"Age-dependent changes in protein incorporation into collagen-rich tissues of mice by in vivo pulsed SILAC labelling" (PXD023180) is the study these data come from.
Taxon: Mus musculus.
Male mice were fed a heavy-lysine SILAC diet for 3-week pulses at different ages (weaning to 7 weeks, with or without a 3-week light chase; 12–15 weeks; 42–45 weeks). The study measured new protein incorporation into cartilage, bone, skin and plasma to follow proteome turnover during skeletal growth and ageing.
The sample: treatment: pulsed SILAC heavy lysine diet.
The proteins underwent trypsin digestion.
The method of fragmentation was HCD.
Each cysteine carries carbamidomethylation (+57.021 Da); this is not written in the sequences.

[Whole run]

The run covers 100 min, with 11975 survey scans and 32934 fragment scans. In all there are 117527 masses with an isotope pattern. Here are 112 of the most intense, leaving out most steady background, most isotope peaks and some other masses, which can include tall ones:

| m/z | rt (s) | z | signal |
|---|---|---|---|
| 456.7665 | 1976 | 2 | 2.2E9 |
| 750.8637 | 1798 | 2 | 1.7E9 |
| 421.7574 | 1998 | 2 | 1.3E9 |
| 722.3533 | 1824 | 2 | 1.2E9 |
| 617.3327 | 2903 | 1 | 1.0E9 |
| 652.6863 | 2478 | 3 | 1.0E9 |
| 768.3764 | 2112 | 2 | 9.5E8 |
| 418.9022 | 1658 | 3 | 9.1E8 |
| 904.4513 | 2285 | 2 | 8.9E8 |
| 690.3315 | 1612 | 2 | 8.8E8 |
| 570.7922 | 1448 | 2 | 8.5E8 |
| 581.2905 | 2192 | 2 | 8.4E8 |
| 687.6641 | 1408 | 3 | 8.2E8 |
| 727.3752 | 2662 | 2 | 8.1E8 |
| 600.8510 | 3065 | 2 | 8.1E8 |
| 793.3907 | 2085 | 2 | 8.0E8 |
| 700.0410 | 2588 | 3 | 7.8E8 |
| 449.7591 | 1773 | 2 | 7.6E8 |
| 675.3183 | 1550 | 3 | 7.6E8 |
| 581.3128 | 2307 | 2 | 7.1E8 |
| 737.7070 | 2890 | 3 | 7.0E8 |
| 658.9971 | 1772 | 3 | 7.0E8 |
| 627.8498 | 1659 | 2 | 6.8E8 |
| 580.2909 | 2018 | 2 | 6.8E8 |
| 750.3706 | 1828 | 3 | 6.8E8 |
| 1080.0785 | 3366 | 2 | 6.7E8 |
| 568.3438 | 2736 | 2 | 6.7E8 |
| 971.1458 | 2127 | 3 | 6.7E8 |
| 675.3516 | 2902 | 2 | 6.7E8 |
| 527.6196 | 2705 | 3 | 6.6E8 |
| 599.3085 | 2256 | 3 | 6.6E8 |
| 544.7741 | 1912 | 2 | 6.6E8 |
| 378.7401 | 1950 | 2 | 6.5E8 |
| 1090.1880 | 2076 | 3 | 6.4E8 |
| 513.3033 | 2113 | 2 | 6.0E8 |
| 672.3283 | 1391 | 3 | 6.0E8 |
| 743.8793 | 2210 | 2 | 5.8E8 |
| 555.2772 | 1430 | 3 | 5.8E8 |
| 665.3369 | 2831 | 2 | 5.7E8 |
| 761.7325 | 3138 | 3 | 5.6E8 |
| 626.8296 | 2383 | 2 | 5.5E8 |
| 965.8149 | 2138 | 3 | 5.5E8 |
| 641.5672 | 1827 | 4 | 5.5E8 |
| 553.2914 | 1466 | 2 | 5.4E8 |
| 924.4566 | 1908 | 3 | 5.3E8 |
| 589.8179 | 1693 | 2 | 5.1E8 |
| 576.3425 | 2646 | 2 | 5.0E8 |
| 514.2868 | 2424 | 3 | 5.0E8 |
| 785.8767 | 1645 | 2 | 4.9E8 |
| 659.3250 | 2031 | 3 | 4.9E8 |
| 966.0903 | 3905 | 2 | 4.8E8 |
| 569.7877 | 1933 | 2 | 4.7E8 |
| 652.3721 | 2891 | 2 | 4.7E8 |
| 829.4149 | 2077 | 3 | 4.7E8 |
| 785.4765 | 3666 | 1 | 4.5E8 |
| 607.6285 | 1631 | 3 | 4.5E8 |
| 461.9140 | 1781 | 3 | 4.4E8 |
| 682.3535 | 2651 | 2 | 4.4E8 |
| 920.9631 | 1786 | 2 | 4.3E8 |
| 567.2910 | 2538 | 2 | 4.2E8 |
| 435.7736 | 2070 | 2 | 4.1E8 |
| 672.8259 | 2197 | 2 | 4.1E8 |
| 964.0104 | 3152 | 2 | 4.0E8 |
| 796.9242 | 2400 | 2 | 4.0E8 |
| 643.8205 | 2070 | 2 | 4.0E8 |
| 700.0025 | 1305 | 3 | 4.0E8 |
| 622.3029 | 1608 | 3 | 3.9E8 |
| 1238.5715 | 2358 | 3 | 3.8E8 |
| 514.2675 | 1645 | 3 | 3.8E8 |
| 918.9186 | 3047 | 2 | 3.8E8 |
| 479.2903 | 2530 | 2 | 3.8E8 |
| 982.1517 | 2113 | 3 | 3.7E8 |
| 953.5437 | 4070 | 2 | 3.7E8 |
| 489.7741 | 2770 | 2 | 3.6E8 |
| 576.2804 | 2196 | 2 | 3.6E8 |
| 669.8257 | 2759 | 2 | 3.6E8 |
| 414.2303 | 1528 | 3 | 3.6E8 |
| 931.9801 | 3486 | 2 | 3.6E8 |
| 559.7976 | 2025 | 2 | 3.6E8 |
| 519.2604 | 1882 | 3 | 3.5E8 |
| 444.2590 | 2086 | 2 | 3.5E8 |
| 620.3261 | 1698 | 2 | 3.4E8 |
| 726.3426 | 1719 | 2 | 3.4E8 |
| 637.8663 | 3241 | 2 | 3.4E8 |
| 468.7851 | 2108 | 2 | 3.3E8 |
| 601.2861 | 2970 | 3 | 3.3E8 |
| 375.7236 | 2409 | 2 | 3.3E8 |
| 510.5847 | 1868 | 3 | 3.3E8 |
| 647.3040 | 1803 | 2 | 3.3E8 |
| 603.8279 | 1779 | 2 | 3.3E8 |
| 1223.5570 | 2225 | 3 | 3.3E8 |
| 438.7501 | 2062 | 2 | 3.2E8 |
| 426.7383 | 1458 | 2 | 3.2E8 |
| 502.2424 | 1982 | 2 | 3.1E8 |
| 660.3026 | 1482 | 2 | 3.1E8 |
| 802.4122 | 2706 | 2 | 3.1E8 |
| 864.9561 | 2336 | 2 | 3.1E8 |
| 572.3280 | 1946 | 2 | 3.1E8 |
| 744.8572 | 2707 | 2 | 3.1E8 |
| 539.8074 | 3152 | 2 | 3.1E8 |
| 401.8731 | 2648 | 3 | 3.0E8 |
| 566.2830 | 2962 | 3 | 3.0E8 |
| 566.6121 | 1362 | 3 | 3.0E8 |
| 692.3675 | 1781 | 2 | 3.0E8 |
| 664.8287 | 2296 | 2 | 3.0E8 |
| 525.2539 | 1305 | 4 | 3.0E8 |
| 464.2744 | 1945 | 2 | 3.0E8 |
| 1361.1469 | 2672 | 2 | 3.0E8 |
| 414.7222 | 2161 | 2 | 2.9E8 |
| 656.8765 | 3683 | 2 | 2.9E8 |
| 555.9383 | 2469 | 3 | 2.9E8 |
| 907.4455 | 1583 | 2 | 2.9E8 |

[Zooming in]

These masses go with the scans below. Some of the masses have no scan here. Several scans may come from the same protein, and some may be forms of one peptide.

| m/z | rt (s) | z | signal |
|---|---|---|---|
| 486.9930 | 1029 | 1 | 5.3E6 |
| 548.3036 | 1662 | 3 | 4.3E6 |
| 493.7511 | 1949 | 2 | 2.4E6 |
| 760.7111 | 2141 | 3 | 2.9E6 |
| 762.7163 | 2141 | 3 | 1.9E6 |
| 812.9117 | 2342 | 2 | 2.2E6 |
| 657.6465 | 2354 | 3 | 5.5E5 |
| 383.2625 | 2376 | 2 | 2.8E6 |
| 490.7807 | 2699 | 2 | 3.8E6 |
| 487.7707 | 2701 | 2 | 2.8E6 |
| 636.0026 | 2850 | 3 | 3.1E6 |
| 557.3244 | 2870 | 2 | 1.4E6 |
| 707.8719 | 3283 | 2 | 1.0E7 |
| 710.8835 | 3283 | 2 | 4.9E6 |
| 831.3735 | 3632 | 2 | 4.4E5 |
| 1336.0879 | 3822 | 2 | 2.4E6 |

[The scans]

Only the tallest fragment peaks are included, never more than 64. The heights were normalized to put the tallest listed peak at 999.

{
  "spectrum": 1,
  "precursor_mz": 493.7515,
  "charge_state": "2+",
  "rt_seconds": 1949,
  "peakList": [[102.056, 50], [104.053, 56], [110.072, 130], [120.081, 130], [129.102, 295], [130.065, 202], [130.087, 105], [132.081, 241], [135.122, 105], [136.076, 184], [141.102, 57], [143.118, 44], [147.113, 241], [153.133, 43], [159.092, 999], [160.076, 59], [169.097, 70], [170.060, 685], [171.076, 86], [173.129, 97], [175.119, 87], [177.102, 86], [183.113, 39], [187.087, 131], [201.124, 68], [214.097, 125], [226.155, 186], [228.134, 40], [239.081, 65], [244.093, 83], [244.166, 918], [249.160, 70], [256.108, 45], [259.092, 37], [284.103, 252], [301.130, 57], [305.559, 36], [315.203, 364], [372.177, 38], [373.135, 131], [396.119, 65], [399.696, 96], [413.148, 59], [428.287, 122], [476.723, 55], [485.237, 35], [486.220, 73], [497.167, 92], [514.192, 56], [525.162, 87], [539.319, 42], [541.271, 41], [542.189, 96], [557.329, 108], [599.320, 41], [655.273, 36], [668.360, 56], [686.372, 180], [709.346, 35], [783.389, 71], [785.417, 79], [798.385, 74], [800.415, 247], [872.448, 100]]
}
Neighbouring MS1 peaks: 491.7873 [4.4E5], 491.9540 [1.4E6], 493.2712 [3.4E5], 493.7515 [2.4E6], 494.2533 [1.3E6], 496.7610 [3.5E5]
Peptide: WNEEIAPK
How sure: 0.99
Ions assigned: imm(E) (102.056); y1-18 (129.102); y1-17 (130.087); internal AP-28 (141.102); y1 (147.113); imm(W) (159.092); internal AP (169.097); y2-18 (226.155); internal NE (244.093); y2 (244.166); internal EE (259.092); b2-17 (284.103); b2 (301.130); y3 (315.203); internal EEI (372.177); internal NEE (373.135); b3-17 (413.148); y4 (428.287); prec-17^2 (485.237); internal NEEI (486.220); y5-18 (539.319); b4-17 (542.189); y5 (557.329); b5-17 (655.273); y6-18 (668.360); y6 (686.372); y7-17 (783.389); y7 (800.415)

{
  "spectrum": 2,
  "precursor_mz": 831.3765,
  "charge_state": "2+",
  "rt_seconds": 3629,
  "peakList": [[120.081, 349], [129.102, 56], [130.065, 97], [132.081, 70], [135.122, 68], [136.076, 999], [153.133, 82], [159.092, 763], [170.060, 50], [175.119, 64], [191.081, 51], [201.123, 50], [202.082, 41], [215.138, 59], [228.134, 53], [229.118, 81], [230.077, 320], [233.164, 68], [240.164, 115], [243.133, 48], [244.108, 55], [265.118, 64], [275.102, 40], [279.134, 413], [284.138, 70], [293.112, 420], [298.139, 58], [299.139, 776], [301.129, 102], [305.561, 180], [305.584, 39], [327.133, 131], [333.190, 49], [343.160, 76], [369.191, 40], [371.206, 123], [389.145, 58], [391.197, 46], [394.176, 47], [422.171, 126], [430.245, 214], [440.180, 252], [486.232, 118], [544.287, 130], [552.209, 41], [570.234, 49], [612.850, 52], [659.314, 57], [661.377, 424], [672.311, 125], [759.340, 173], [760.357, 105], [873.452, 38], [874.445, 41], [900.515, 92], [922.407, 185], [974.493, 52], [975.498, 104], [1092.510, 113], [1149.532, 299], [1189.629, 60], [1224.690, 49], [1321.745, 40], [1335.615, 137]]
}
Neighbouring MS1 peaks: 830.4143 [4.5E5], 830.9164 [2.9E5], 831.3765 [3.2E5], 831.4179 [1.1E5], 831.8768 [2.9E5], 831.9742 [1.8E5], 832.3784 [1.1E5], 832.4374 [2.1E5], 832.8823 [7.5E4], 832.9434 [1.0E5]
Peptide: YYWGGLYSWDMSK[Label:13C(6)]
How sure: 0.99
Ions assigned: y1-18 (135.122); imm(Y) (136.076); y1 (153.133); imm(W) (159.092); internal GGL (228.134); y2 (240.164); internal WG (244.108); a2 (299.139); internal WGG (301.129); b2 (327.133); y3 (371.206); internal SWD (389.145); internal GGLY (391.197); y4 (486.232); internal YSWD (552.209); b4 (570.234); y5 (672.311); y6 (759.340); y7 (922.407); y9 (1092.510); y10 (1149.532); y11 (1335.615)

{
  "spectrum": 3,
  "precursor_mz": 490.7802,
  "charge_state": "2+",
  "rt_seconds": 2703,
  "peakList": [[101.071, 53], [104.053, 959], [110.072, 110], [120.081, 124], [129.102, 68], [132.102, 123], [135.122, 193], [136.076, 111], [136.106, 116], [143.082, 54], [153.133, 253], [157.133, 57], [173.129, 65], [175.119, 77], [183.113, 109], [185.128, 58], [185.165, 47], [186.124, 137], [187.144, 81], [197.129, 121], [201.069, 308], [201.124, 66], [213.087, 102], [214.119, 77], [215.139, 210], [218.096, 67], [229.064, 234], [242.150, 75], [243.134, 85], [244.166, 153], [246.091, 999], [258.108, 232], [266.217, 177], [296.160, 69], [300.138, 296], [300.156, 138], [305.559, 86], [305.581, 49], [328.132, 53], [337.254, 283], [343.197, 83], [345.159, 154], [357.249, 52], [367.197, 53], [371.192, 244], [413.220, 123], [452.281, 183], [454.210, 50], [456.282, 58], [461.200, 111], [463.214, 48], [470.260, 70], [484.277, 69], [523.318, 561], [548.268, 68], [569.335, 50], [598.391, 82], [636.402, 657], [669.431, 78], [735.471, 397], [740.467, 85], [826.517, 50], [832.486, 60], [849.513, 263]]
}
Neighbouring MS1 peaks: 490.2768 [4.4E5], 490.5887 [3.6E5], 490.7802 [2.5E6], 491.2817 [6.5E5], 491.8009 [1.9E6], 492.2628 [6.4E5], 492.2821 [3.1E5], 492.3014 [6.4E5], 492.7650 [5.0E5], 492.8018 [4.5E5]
Peptide: MNVLADALK[Label:13C(6)]
How sure: 0.99
Ions assigned: imm(M) (104.053); y1-18 (135.122); y1-17 (136.106); y1 (153.133); internal LA-28 (157.133); internal LA (185.128); internal NV-28 (186.124); internal NV (214.119); a2 (218.096); b2-17 (229.064); b2 (246.091); internal ADA (258.108); y2 (266.217); internal LAD (300.156); b3-17 (328.132); y3 (337.254); b3 (345.159); internal LADA (371.192); y4 (452.281); y5 (523.318); y6 (636.402); y7 (735.471); y8-17 (832.486); y8 (849.513)

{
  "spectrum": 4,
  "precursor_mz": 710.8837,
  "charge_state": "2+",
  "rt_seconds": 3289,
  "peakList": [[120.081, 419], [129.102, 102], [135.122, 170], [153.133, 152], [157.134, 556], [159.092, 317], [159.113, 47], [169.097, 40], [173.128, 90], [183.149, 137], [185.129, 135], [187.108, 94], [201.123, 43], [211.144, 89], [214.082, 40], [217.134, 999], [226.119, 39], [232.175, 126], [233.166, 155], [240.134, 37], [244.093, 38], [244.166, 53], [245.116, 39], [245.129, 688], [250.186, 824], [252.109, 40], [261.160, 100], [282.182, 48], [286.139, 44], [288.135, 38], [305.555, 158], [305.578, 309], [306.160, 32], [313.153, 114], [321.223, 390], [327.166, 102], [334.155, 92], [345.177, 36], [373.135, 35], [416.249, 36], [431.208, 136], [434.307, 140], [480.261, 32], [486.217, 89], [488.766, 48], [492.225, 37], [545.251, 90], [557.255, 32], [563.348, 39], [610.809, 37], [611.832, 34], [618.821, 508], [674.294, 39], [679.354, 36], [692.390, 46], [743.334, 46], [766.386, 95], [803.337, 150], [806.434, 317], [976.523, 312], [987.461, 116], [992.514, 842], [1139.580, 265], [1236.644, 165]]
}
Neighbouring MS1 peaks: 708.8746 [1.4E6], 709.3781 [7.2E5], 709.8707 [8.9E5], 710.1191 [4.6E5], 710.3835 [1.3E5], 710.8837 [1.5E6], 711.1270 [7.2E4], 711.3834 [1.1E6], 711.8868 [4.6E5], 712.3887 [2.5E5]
Peptide: ALPFWNEEIAPK[Label:13C(6)]
How sure: 0.99
Ions assigned: imm(F) (120.081); y1-18 (135.122); y1 (153.133); a2 (157.134); imm(W) (159.092); internal AP (169.097); internal LP-28 (183.149); b2 (185.129); internal LP (211.144); internal PF-28 (217.134); y2-18 (232.175); internal NE (244.093); internal PF (245.129); y2 (250.186); b3 (282.182); internal FW-28 (306.160); y3 (321.223); internal FW (334.155); internal NEE (373.135); internal PFW (431.208); y4 (434.307); internal NEEI (486.217); internal PFWN (545.251); y5 (563.348); y10^2 (618.821); internal PFWNE (674.294); y6 (692.390); internal PFWNEE (803.337); y7 (806.434); b8 (987.461); y8 (992.514); y9 (1139.580); y10 (1236.644)

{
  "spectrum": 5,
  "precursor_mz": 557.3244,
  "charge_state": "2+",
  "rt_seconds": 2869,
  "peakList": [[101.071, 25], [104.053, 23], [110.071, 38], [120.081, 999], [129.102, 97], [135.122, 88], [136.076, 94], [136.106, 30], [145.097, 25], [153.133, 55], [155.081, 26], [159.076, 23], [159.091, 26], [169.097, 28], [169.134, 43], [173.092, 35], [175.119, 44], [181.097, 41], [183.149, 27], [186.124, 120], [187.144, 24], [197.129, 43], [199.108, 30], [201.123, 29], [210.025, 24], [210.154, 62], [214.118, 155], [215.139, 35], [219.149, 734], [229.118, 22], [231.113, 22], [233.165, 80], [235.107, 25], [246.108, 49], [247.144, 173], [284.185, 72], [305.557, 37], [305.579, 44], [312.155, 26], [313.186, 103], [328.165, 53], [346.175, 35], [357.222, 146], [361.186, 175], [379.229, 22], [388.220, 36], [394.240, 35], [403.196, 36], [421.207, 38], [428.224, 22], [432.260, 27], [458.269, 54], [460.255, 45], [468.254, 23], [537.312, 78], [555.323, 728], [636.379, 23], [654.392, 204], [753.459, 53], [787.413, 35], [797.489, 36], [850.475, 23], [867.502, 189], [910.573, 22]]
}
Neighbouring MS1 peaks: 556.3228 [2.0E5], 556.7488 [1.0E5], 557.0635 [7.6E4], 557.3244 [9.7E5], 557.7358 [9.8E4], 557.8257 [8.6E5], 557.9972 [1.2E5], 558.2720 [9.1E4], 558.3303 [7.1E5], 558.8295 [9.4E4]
Peptide: FVNVVPTFGK[Label:13C(6)]
How sure: 0.99
Ions assigned: imm(F) (120.081); y1-18 (135.122); y1-17 (136.106); y1 (153.133); internal VP-28 (169.134); internal PT-18 (181.097); internal VN-28 (186.124); internal VP (197.129); internal PT (199.108); y2 (210.154); internal VN (214.118); a2 (219.149); b2 (247.144); internal VNV (313.186); internal PTF-18 (328.165); internal PTF (346.175); y3 (357.222); b3 (361.186); internal PTFG (403.196); a4 (432.260); y4 (458.269); b4 (460.255); y5-18 (537.312); y5 (555.323); y6-18 (636.379); y6 (654.392); y7 (753.459); y8-17 (850.475); y8 (867.502)

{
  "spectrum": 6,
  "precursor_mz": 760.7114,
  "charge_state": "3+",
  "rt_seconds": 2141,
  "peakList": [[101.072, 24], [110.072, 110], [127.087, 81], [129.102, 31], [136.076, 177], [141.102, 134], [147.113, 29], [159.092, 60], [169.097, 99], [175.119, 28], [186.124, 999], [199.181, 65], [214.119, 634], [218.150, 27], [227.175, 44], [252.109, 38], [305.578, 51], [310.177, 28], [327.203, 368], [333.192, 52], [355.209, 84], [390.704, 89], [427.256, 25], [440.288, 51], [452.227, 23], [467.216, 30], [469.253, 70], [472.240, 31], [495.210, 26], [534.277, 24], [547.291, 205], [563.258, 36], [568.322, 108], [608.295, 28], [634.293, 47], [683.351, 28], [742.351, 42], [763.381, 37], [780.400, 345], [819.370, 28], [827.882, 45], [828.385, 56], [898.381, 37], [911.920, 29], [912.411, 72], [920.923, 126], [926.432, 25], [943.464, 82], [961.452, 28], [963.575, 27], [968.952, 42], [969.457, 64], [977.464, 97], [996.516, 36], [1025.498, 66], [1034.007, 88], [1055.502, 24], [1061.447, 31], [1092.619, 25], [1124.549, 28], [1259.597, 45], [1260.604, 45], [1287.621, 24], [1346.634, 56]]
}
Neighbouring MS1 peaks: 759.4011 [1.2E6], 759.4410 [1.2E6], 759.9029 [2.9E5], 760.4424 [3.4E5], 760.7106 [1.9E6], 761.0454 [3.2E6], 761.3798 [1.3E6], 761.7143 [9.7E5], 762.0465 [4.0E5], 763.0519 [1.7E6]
Peptide: NVIIWGNHSSTQYPDVNHAK
How sure: 0.99
Ions assigned: imm(Q) (101.072); imm(H) (110.072); y1-18 (129.102); imm(Y) (136.076); y1 (147.113); imm(W) (159.092); a2 (186.124); internal II-28 (199.181); b2 (214.119); y2 (218.150); internal II (227.175); internal NH (252.109); b3-17 (310.177); b3 (327.203); y3 (355.209); y7^2 (390.704); b4 (440.288); y4-17 (452.227); y4 (469.253); y8^2 (472.240); internal WGNH (495.210); internal PDVNH (563.258); y5 (568.322); internal PDVNHA (634.293); y6 (683.351); y13^2 (742.351); y7-17 (763.381); y7 (780.400); y15-17^2 (819.370); y15^2 (827.882); y15^2 13C (828.385); y16-18^2 (911.920); y16-17^2 (912.411); y16^2 (920.923); y8-17 (926.432); y8 (943.464); y17-17^2 (968.952); y17-17^2 13C (969.457); y17^2 (977.464); y18-17^2 (1025.498); y18^2 (1034.007); y11 (1259.597); y11 13C (1260.604); y12 (1346.634)

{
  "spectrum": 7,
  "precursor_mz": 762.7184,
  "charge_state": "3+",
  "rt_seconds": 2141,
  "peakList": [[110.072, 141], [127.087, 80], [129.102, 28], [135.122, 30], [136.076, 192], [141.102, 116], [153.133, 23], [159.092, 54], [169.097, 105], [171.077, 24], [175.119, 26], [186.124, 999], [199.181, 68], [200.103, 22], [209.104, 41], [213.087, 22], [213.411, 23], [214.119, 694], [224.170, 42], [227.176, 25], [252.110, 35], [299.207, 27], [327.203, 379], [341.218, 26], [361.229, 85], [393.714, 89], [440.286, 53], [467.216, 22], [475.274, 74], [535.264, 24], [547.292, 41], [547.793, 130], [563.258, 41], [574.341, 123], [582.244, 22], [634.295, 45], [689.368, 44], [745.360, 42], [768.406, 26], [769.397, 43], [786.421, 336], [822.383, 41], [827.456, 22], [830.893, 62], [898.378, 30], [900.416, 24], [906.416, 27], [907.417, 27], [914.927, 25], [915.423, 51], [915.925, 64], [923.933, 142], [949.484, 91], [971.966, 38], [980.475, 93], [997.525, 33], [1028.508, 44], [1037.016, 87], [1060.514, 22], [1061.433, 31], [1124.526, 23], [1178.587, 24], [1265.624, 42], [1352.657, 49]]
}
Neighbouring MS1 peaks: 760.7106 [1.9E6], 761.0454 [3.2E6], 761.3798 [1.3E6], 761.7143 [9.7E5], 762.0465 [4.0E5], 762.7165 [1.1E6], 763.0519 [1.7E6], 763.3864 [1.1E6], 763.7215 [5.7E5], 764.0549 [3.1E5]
Against scan 6, this peptide measures about 6.02 Da heavier. The peaks in common include scan 6's b2, b3 and b4. Moved by the same mass: scan 6's y1 to 153.133, y2 to 224.170, y3 to 361.229, y4 to 475.274, y5 to 574.341.
Peptide: NVIIWGNHSSTQYPDVNHAK[Label:13C(6)]
How sure: 0.99
Ions assigned: imm(H) (110.072); y1-18 (135.122); imm(Y) (136.076); y1 (153.133); imm(W) (159.092); a2 (186.124); internal II-28 (199.181); internal HA (209.104); internal PD (213.087); b2 (214.119); y2 (224.170); internal II (227.176); internal NH (252.110); a3 (299.207); b3 (327.203); y3 (361.229); y7^2 (393.714); b4 (440.286); y4 (475.274); internal PDVNH (563.258); y5 (574.341); internal PDVNHA (634.295); y6 (689.368); y13^2 (745.360); y7-18 (768.406); y7-17 (769.397); y7 (786.421); y15-17^2 (822.383); y15^2 (830.893); y16-18^2 (914.927); y16-17^2 (915.423); y16-17^2 13C (915.925); y16^2 (923.933); y8 (949.484); y17-17^2 (971.966); y17^2 (980.475); y18-17^2 (1028.508); y18^2 (1037.016); y9-17 (1060.514); y10 (1178.587); y11 (1265.624); y12 (1352.657)

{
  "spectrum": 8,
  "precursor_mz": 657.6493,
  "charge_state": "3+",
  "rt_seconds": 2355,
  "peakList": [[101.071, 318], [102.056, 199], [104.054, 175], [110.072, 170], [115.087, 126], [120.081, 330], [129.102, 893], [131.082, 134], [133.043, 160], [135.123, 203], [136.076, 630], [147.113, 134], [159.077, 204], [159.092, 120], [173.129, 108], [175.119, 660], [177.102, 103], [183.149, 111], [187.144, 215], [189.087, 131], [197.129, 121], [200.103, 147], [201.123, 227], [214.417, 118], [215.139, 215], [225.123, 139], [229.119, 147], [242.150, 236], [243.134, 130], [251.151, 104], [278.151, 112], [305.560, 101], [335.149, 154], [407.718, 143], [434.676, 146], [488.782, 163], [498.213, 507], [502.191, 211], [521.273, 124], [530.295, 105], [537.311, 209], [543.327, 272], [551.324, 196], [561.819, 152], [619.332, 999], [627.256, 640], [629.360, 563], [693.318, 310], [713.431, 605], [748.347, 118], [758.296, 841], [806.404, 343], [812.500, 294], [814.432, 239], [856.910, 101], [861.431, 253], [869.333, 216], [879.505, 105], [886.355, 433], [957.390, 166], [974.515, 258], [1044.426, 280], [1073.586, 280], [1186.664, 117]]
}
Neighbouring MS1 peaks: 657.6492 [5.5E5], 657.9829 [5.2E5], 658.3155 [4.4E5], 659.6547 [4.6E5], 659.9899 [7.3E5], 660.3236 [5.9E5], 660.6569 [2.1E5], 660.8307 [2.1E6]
Peptide: IQKLESDISAQMEYCR
How sure: 0.99
Ions assigned: imm(Q) (101.071); imm(E) (102.056); imm(M) (104.054); imm(C(cam)) (133.043); imm(Y) (136.076); y1 (175.119); b2-17 (225.123); b2 (242.150); y2 (335.149); b7^2 (407.718); y6-18^2 (434.676); y3 (498.213); y4 (627.256); y5 (758.296); b7 (814.432); y6-17 (869.333); y6 (886.355); y7 (957.390); y8 (1044.426)

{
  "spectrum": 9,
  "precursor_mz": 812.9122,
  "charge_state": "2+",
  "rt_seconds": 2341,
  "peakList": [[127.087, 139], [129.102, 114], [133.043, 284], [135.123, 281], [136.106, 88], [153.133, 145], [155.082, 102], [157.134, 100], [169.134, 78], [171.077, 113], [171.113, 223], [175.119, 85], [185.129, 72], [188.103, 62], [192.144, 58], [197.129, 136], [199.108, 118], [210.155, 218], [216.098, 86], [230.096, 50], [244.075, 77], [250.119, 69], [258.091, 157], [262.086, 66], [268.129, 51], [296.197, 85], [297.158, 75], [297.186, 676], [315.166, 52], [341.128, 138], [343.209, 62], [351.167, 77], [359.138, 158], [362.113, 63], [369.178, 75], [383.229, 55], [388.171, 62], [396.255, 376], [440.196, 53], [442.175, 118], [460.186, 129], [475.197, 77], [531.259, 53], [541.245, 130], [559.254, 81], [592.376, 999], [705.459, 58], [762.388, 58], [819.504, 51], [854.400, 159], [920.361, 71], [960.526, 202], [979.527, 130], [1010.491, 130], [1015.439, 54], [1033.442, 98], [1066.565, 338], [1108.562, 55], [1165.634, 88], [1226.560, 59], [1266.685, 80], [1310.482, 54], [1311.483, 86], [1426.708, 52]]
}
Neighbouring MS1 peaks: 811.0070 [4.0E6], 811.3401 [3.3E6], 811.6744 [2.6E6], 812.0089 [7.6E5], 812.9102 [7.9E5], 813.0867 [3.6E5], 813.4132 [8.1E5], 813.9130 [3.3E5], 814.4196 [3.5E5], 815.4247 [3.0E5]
Peptide: TPCTVSCNIPVVSGK[Label:13C(6)]
How sure: 0.99
Ions assigned: imm(C(cam)) (133.043); y1-18 (135.123); y1-17 (136.106); y1 (153.133); internal PV-28 (169.134); a2 (171.113); y2-18 (192.144); internal PV (197.129); b2 (199.108); y2 (210.155); internal PC-28 (230.096); internal CT-18 (244.075); internal PC (258.091); internal CT (262.086); internal PVV (296.197); y3 (297.186); b3-18 (341.128); b3 (359.138); internal SCN (362.113); internal PVVS (383.229); y4 (396.255); b4-18 (442.175); b4 (460.186); internal SCNI (475.197); a5 (531.259); b5-18 (541.245); b5 (559.254); y6 (592.376); y7 (705.459); y14^2 (762.388); y8 (819.504); b8 (920.361); y9 (979.527); b9-18 (1015.439); b9 (1033.442); y10 (1066.565); y11 (1165.634); y12 (1266.685); y13 (1426.708)

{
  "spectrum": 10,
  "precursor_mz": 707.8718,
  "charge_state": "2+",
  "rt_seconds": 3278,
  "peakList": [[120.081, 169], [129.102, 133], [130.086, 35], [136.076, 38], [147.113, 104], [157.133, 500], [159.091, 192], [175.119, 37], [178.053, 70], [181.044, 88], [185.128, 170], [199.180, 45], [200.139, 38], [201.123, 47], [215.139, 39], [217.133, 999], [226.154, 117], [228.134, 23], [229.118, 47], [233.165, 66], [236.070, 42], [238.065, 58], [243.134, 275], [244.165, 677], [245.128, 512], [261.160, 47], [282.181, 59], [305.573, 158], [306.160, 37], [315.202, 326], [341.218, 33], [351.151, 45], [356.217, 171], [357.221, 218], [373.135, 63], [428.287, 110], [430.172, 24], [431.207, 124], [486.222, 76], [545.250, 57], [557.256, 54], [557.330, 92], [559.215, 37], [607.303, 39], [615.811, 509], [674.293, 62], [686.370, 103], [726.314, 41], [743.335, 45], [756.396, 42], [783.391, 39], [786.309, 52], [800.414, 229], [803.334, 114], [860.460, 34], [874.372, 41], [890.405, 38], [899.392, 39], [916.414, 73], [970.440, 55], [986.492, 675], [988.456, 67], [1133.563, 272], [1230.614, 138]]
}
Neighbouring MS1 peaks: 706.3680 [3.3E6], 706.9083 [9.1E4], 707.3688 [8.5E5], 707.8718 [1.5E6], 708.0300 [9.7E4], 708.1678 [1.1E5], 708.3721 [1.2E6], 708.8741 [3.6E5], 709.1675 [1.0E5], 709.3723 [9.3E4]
Against scan 4, this peptide measures about 6.02 Da lighter. Recurring here: that scan's b2 and b3. Shifted by that mass: that scan's y1 to 147.113, y2 to 244.165, y3 to 315.202, y4 to 428.287, y5 to 557.330.
Peptide: ALPFWNEEIAPK
How sure: 0.99
Ions assigned: imm(F) (120.081); y1-18 (129.102); y1-17 (130.086); y1 (147.113); a2 (157.133); imm(W) (159.091); b2 (185.128); internal EI-28 (215.139); internal PF-28 (217.133); y2-18 (226.154); internal EI (243.134); y2 (244.165); internal PF (245.128); b3 (282.181); y3 (315.202); internal NEE (373.135); y4 (428.287); internal WNE (430.172); internal PFW (431.207); internal NEEI (486.222); internal PFWN (545.250); y5 (557.330); internal WNEE (559.215); y10-17^2 (607.303); y10^2 (615.811); internal PFWNE (674.293); y6 (686.370); y7-17 (783.391); y7 (800.414); internal PFWNEE (803.334); y8 (986.492); y9 (1133.563); y10 (1230.614)

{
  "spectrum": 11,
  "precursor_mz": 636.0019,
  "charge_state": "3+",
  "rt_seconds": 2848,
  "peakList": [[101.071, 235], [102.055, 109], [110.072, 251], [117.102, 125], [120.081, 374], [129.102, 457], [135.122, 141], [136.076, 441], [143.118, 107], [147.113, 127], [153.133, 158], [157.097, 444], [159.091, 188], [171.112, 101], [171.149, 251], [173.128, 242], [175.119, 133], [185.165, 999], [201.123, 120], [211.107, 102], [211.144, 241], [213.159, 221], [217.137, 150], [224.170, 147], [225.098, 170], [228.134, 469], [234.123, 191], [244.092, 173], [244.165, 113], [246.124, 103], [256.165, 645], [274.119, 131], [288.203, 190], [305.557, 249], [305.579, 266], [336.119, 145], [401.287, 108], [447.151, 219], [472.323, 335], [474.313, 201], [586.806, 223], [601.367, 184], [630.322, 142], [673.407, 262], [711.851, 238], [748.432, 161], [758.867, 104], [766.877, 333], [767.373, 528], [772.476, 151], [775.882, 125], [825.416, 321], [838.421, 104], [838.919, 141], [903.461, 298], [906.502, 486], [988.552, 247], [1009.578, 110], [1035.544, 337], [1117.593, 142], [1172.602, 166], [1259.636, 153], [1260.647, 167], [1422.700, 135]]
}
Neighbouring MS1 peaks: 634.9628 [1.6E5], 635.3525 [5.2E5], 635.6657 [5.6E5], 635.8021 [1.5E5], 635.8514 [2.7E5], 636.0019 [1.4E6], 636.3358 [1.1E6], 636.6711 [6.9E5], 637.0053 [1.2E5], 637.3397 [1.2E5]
Peptide: LVQDYGLESEVAQHLAK[Label:13C(6)]
How sure: 0.90
Ions assigned: imm(Q) (101.071); imm(E) (102.055); imm(H) (110.072); y1-18 (135.122); imm(Y) (136.076); y1 (153.133); a2 (185.165); b2 (213.159); y2 (224.170); internal DYG (336.119); y4 (474.313); y6 (673.407); y7 (772.476); y15-18^2 (838.421); y15-17^2 (838.919); y9 (988.552); y10 (1117.593)

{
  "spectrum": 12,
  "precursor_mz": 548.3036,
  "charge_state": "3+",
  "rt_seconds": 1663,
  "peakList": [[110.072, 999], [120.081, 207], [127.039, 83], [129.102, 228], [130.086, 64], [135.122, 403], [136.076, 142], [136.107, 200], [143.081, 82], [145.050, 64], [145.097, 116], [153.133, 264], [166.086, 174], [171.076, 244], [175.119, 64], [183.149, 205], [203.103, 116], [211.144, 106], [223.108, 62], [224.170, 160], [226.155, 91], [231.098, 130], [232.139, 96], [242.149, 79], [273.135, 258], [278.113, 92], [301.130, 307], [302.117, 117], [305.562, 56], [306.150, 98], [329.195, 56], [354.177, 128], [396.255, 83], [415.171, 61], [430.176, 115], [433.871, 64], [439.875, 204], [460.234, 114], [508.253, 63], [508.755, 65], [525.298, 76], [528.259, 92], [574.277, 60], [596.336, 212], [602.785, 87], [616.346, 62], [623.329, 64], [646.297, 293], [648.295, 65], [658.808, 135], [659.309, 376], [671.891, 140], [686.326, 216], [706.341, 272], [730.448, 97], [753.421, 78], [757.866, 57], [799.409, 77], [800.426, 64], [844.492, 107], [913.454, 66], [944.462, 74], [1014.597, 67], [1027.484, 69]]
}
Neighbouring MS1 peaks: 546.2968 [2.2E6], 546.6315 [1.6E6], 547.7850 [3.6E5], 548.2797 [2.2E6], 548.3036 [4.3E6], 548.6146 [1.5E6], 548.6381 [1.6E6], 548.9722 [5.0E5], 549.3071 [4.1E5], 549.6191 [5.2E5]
Peptide: HYGGLTGLNK[Label:13C(6)]AETAAK[Label:13C(6)]
How sure: 0.99
Ions assigned: imm(H) (110.072); y1-18 (135.122); imm(Y) (136.076); y1-17 (136.107); internal AA (143.081); y1 (153.133); internal ET-28 (203.103); y2 (224.170); internal ET (231.098); a2 (273.135); internal YGG (278.113); b2 (301.130); b6-18^2 (306.150); y4 (396.255); b4 (415.171); y5 (525.298); b5 (528.259); y6 (596.336); y14^2 (671.891); b7 (686.326); y7 (730.448); y15^2 (753.421); b8 (799.409); y8 (844.492); b9 (913.454); y10 (1014.597)

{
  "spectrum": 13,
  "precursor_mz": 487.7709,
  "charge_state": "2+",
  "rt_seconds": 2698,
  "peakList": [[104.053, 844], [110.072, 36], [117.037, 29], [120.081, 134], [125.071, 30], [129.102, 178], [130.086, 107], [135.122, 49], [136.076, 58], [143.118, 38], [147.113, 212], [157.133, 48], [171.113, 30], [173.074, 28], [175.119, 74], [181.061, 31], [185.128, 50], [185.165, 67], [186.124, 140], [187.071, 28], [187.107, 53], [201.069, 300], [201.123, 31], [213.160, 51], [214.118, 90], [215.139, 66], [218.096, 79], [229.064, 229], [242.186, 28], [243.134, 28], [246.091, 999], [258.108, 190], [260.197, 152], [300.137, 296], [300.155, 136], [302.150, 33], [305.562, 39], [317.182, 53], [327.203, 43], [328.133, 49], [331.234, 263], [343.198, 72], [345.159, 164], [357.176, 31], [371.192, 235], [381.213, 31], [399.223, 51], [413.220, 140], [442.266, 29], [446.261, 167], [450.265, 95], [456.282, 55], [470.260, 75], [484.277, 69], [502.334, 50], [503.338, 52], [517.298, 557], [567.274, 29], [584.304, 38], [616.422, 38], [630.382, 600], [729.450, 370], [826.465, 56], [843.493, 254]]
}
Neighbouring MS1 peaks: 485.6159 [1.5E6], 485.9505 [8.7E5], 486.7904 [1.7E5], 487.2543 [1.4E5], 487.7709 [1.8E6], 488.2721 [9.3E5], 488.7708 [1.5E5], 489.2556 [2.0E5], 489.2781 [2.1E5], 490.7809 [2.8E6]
Compared with scan 3, the neutral mass is about 6.02 Da lighter. Recurring here: that scan's b2 and b3. Shifted by that mass: that scan's y1 to 147.113, y2 to 260.197, y3 to 331.234, y4 to 446.261, y5 to 517.298.
Peptide: MNVLADALK
How sure: 0.99
Ions assigned: imm(M) (104.053); y1-18 (129.102); y1-17 (130.086); y1 (147.113); internal LA-28 (157.133); internal LA (185.128); internal VL-28 (185.165); internal NV-28 (186.124); internal AD (187.071); internal VL (213.160); internal NV (214.118); a2 (218.096); b2-17 (229.064); y2-18 (242.186); b2 (246.091); internal ADA (258.108); y2 (260.197); internal LAD (300.155); internal NVL (327.203); b3-17 (328.133); y3 (331.234); b3 (345.159); internal LADA (371.192); internal VLAD (399.223); y4 (446.261); y5 (517.298); y6 (630.382); y7 (729.450); y8-17 (826.465); y8 (843.493)

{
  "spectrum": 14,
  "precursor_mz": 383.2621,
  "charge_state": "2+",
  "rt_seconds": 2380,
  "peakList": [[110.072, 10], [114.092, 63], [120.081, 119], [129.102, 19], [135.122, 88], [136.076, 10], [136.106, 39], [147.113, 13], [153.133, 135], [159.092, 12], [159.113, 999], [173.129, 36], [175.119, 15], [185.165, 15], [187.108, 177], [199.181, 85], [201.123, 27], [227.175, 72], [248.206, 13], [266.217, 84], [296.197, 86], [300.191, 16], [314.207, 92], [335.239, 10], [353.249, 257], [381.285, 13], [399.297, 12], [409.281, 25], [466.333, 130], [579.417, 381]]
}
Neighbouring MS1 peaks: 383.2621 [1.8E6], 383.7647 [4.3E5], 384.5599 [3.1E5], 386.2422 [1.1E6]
Peptide: SVLISLK[Label:13C(6)]
How sure: 0.95
Ions assigned: y1-18 (135.122); y1-17 (136.106); y1 (153.133); a2 (159.113); internal IS-28 (173.129); b2 (187.108); internal LI-28 (199.181); internal IS (201.123); internal LI (227.175); y2-18 (248.206); y2 (266.217); internal LIS-18 (296.197); b3 (300.191); internal LIS (314.207); y3-18 (335.239); y3 (353.249); y4 (466.333); y5 (579.417)

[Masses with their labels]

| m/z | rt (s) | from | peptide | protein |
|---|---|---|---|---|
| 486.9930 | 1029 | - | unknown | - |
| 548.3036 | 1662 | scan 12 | HYGGLTGLNK[Label:13C(6)]AETAAK[Label:13C(6)] | Pgam2 (or a close relative) |
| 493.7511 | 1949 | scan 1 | WNEEIAPK | Pgam2 |
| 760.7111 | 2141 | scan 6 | NVIIWGNHSSTQYPDVNHAK | Mdh1 |
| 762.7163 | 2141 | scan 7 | NVIIWGNHSSTQYPDVNHAK[Label:13C(6)] | Mdh1 |
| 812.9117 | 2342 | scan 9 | TPCTVSCNIPVVSGK[Label:13C(6)] | Fgb |
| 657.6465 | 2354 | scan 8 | IQKLESDISAQMEYCR | Fgb |
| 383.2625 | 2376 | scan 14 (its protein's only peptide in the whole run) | SVLISLK[Label:13C(6)] | Clta (or a close relative) (rests on one peptide) |
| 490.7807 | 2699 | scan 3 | MNVLADALK[Label:13C(6)] | Rps15a |
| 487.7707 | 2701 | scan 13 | MNVLADALK | Rps15a |
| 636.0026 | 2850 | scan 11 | LVQDYGLESEVAQHLAK[Label:13C(6)] | Gpd2 |
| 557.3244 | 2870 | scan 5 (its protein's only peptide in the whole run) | FVNVVPTFGK[Label:13C(6)] | Fau (rests on one peptide) |
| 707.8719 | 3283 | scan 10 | ALPFWNEEIAPK | Pgam2 |
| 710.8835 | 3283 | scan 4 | ALPFWNEEIAPK[Label:13C(6)] | Pgam2 |
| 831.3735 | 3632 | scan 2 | YYWGGLYSWDMSK[Label:13C(6)] | Fgb |
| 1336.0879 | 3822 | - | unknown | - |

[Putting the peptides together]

- Scans 1, 4, 10 and 12: 3 peptides of Phosphoglycerate mutase 2 (Pgam2, O70250). These scans cover residues 91-106 and 163-174 of its 253 residues. 1 of the peptides could also come from a close relative.
- Scans 2, 8 and 9: 3 peptides of Fibrinogen beta chain (Fgb, Q8K0E8). These scans cover residues 199-229 and 436-448 of its 481 residues.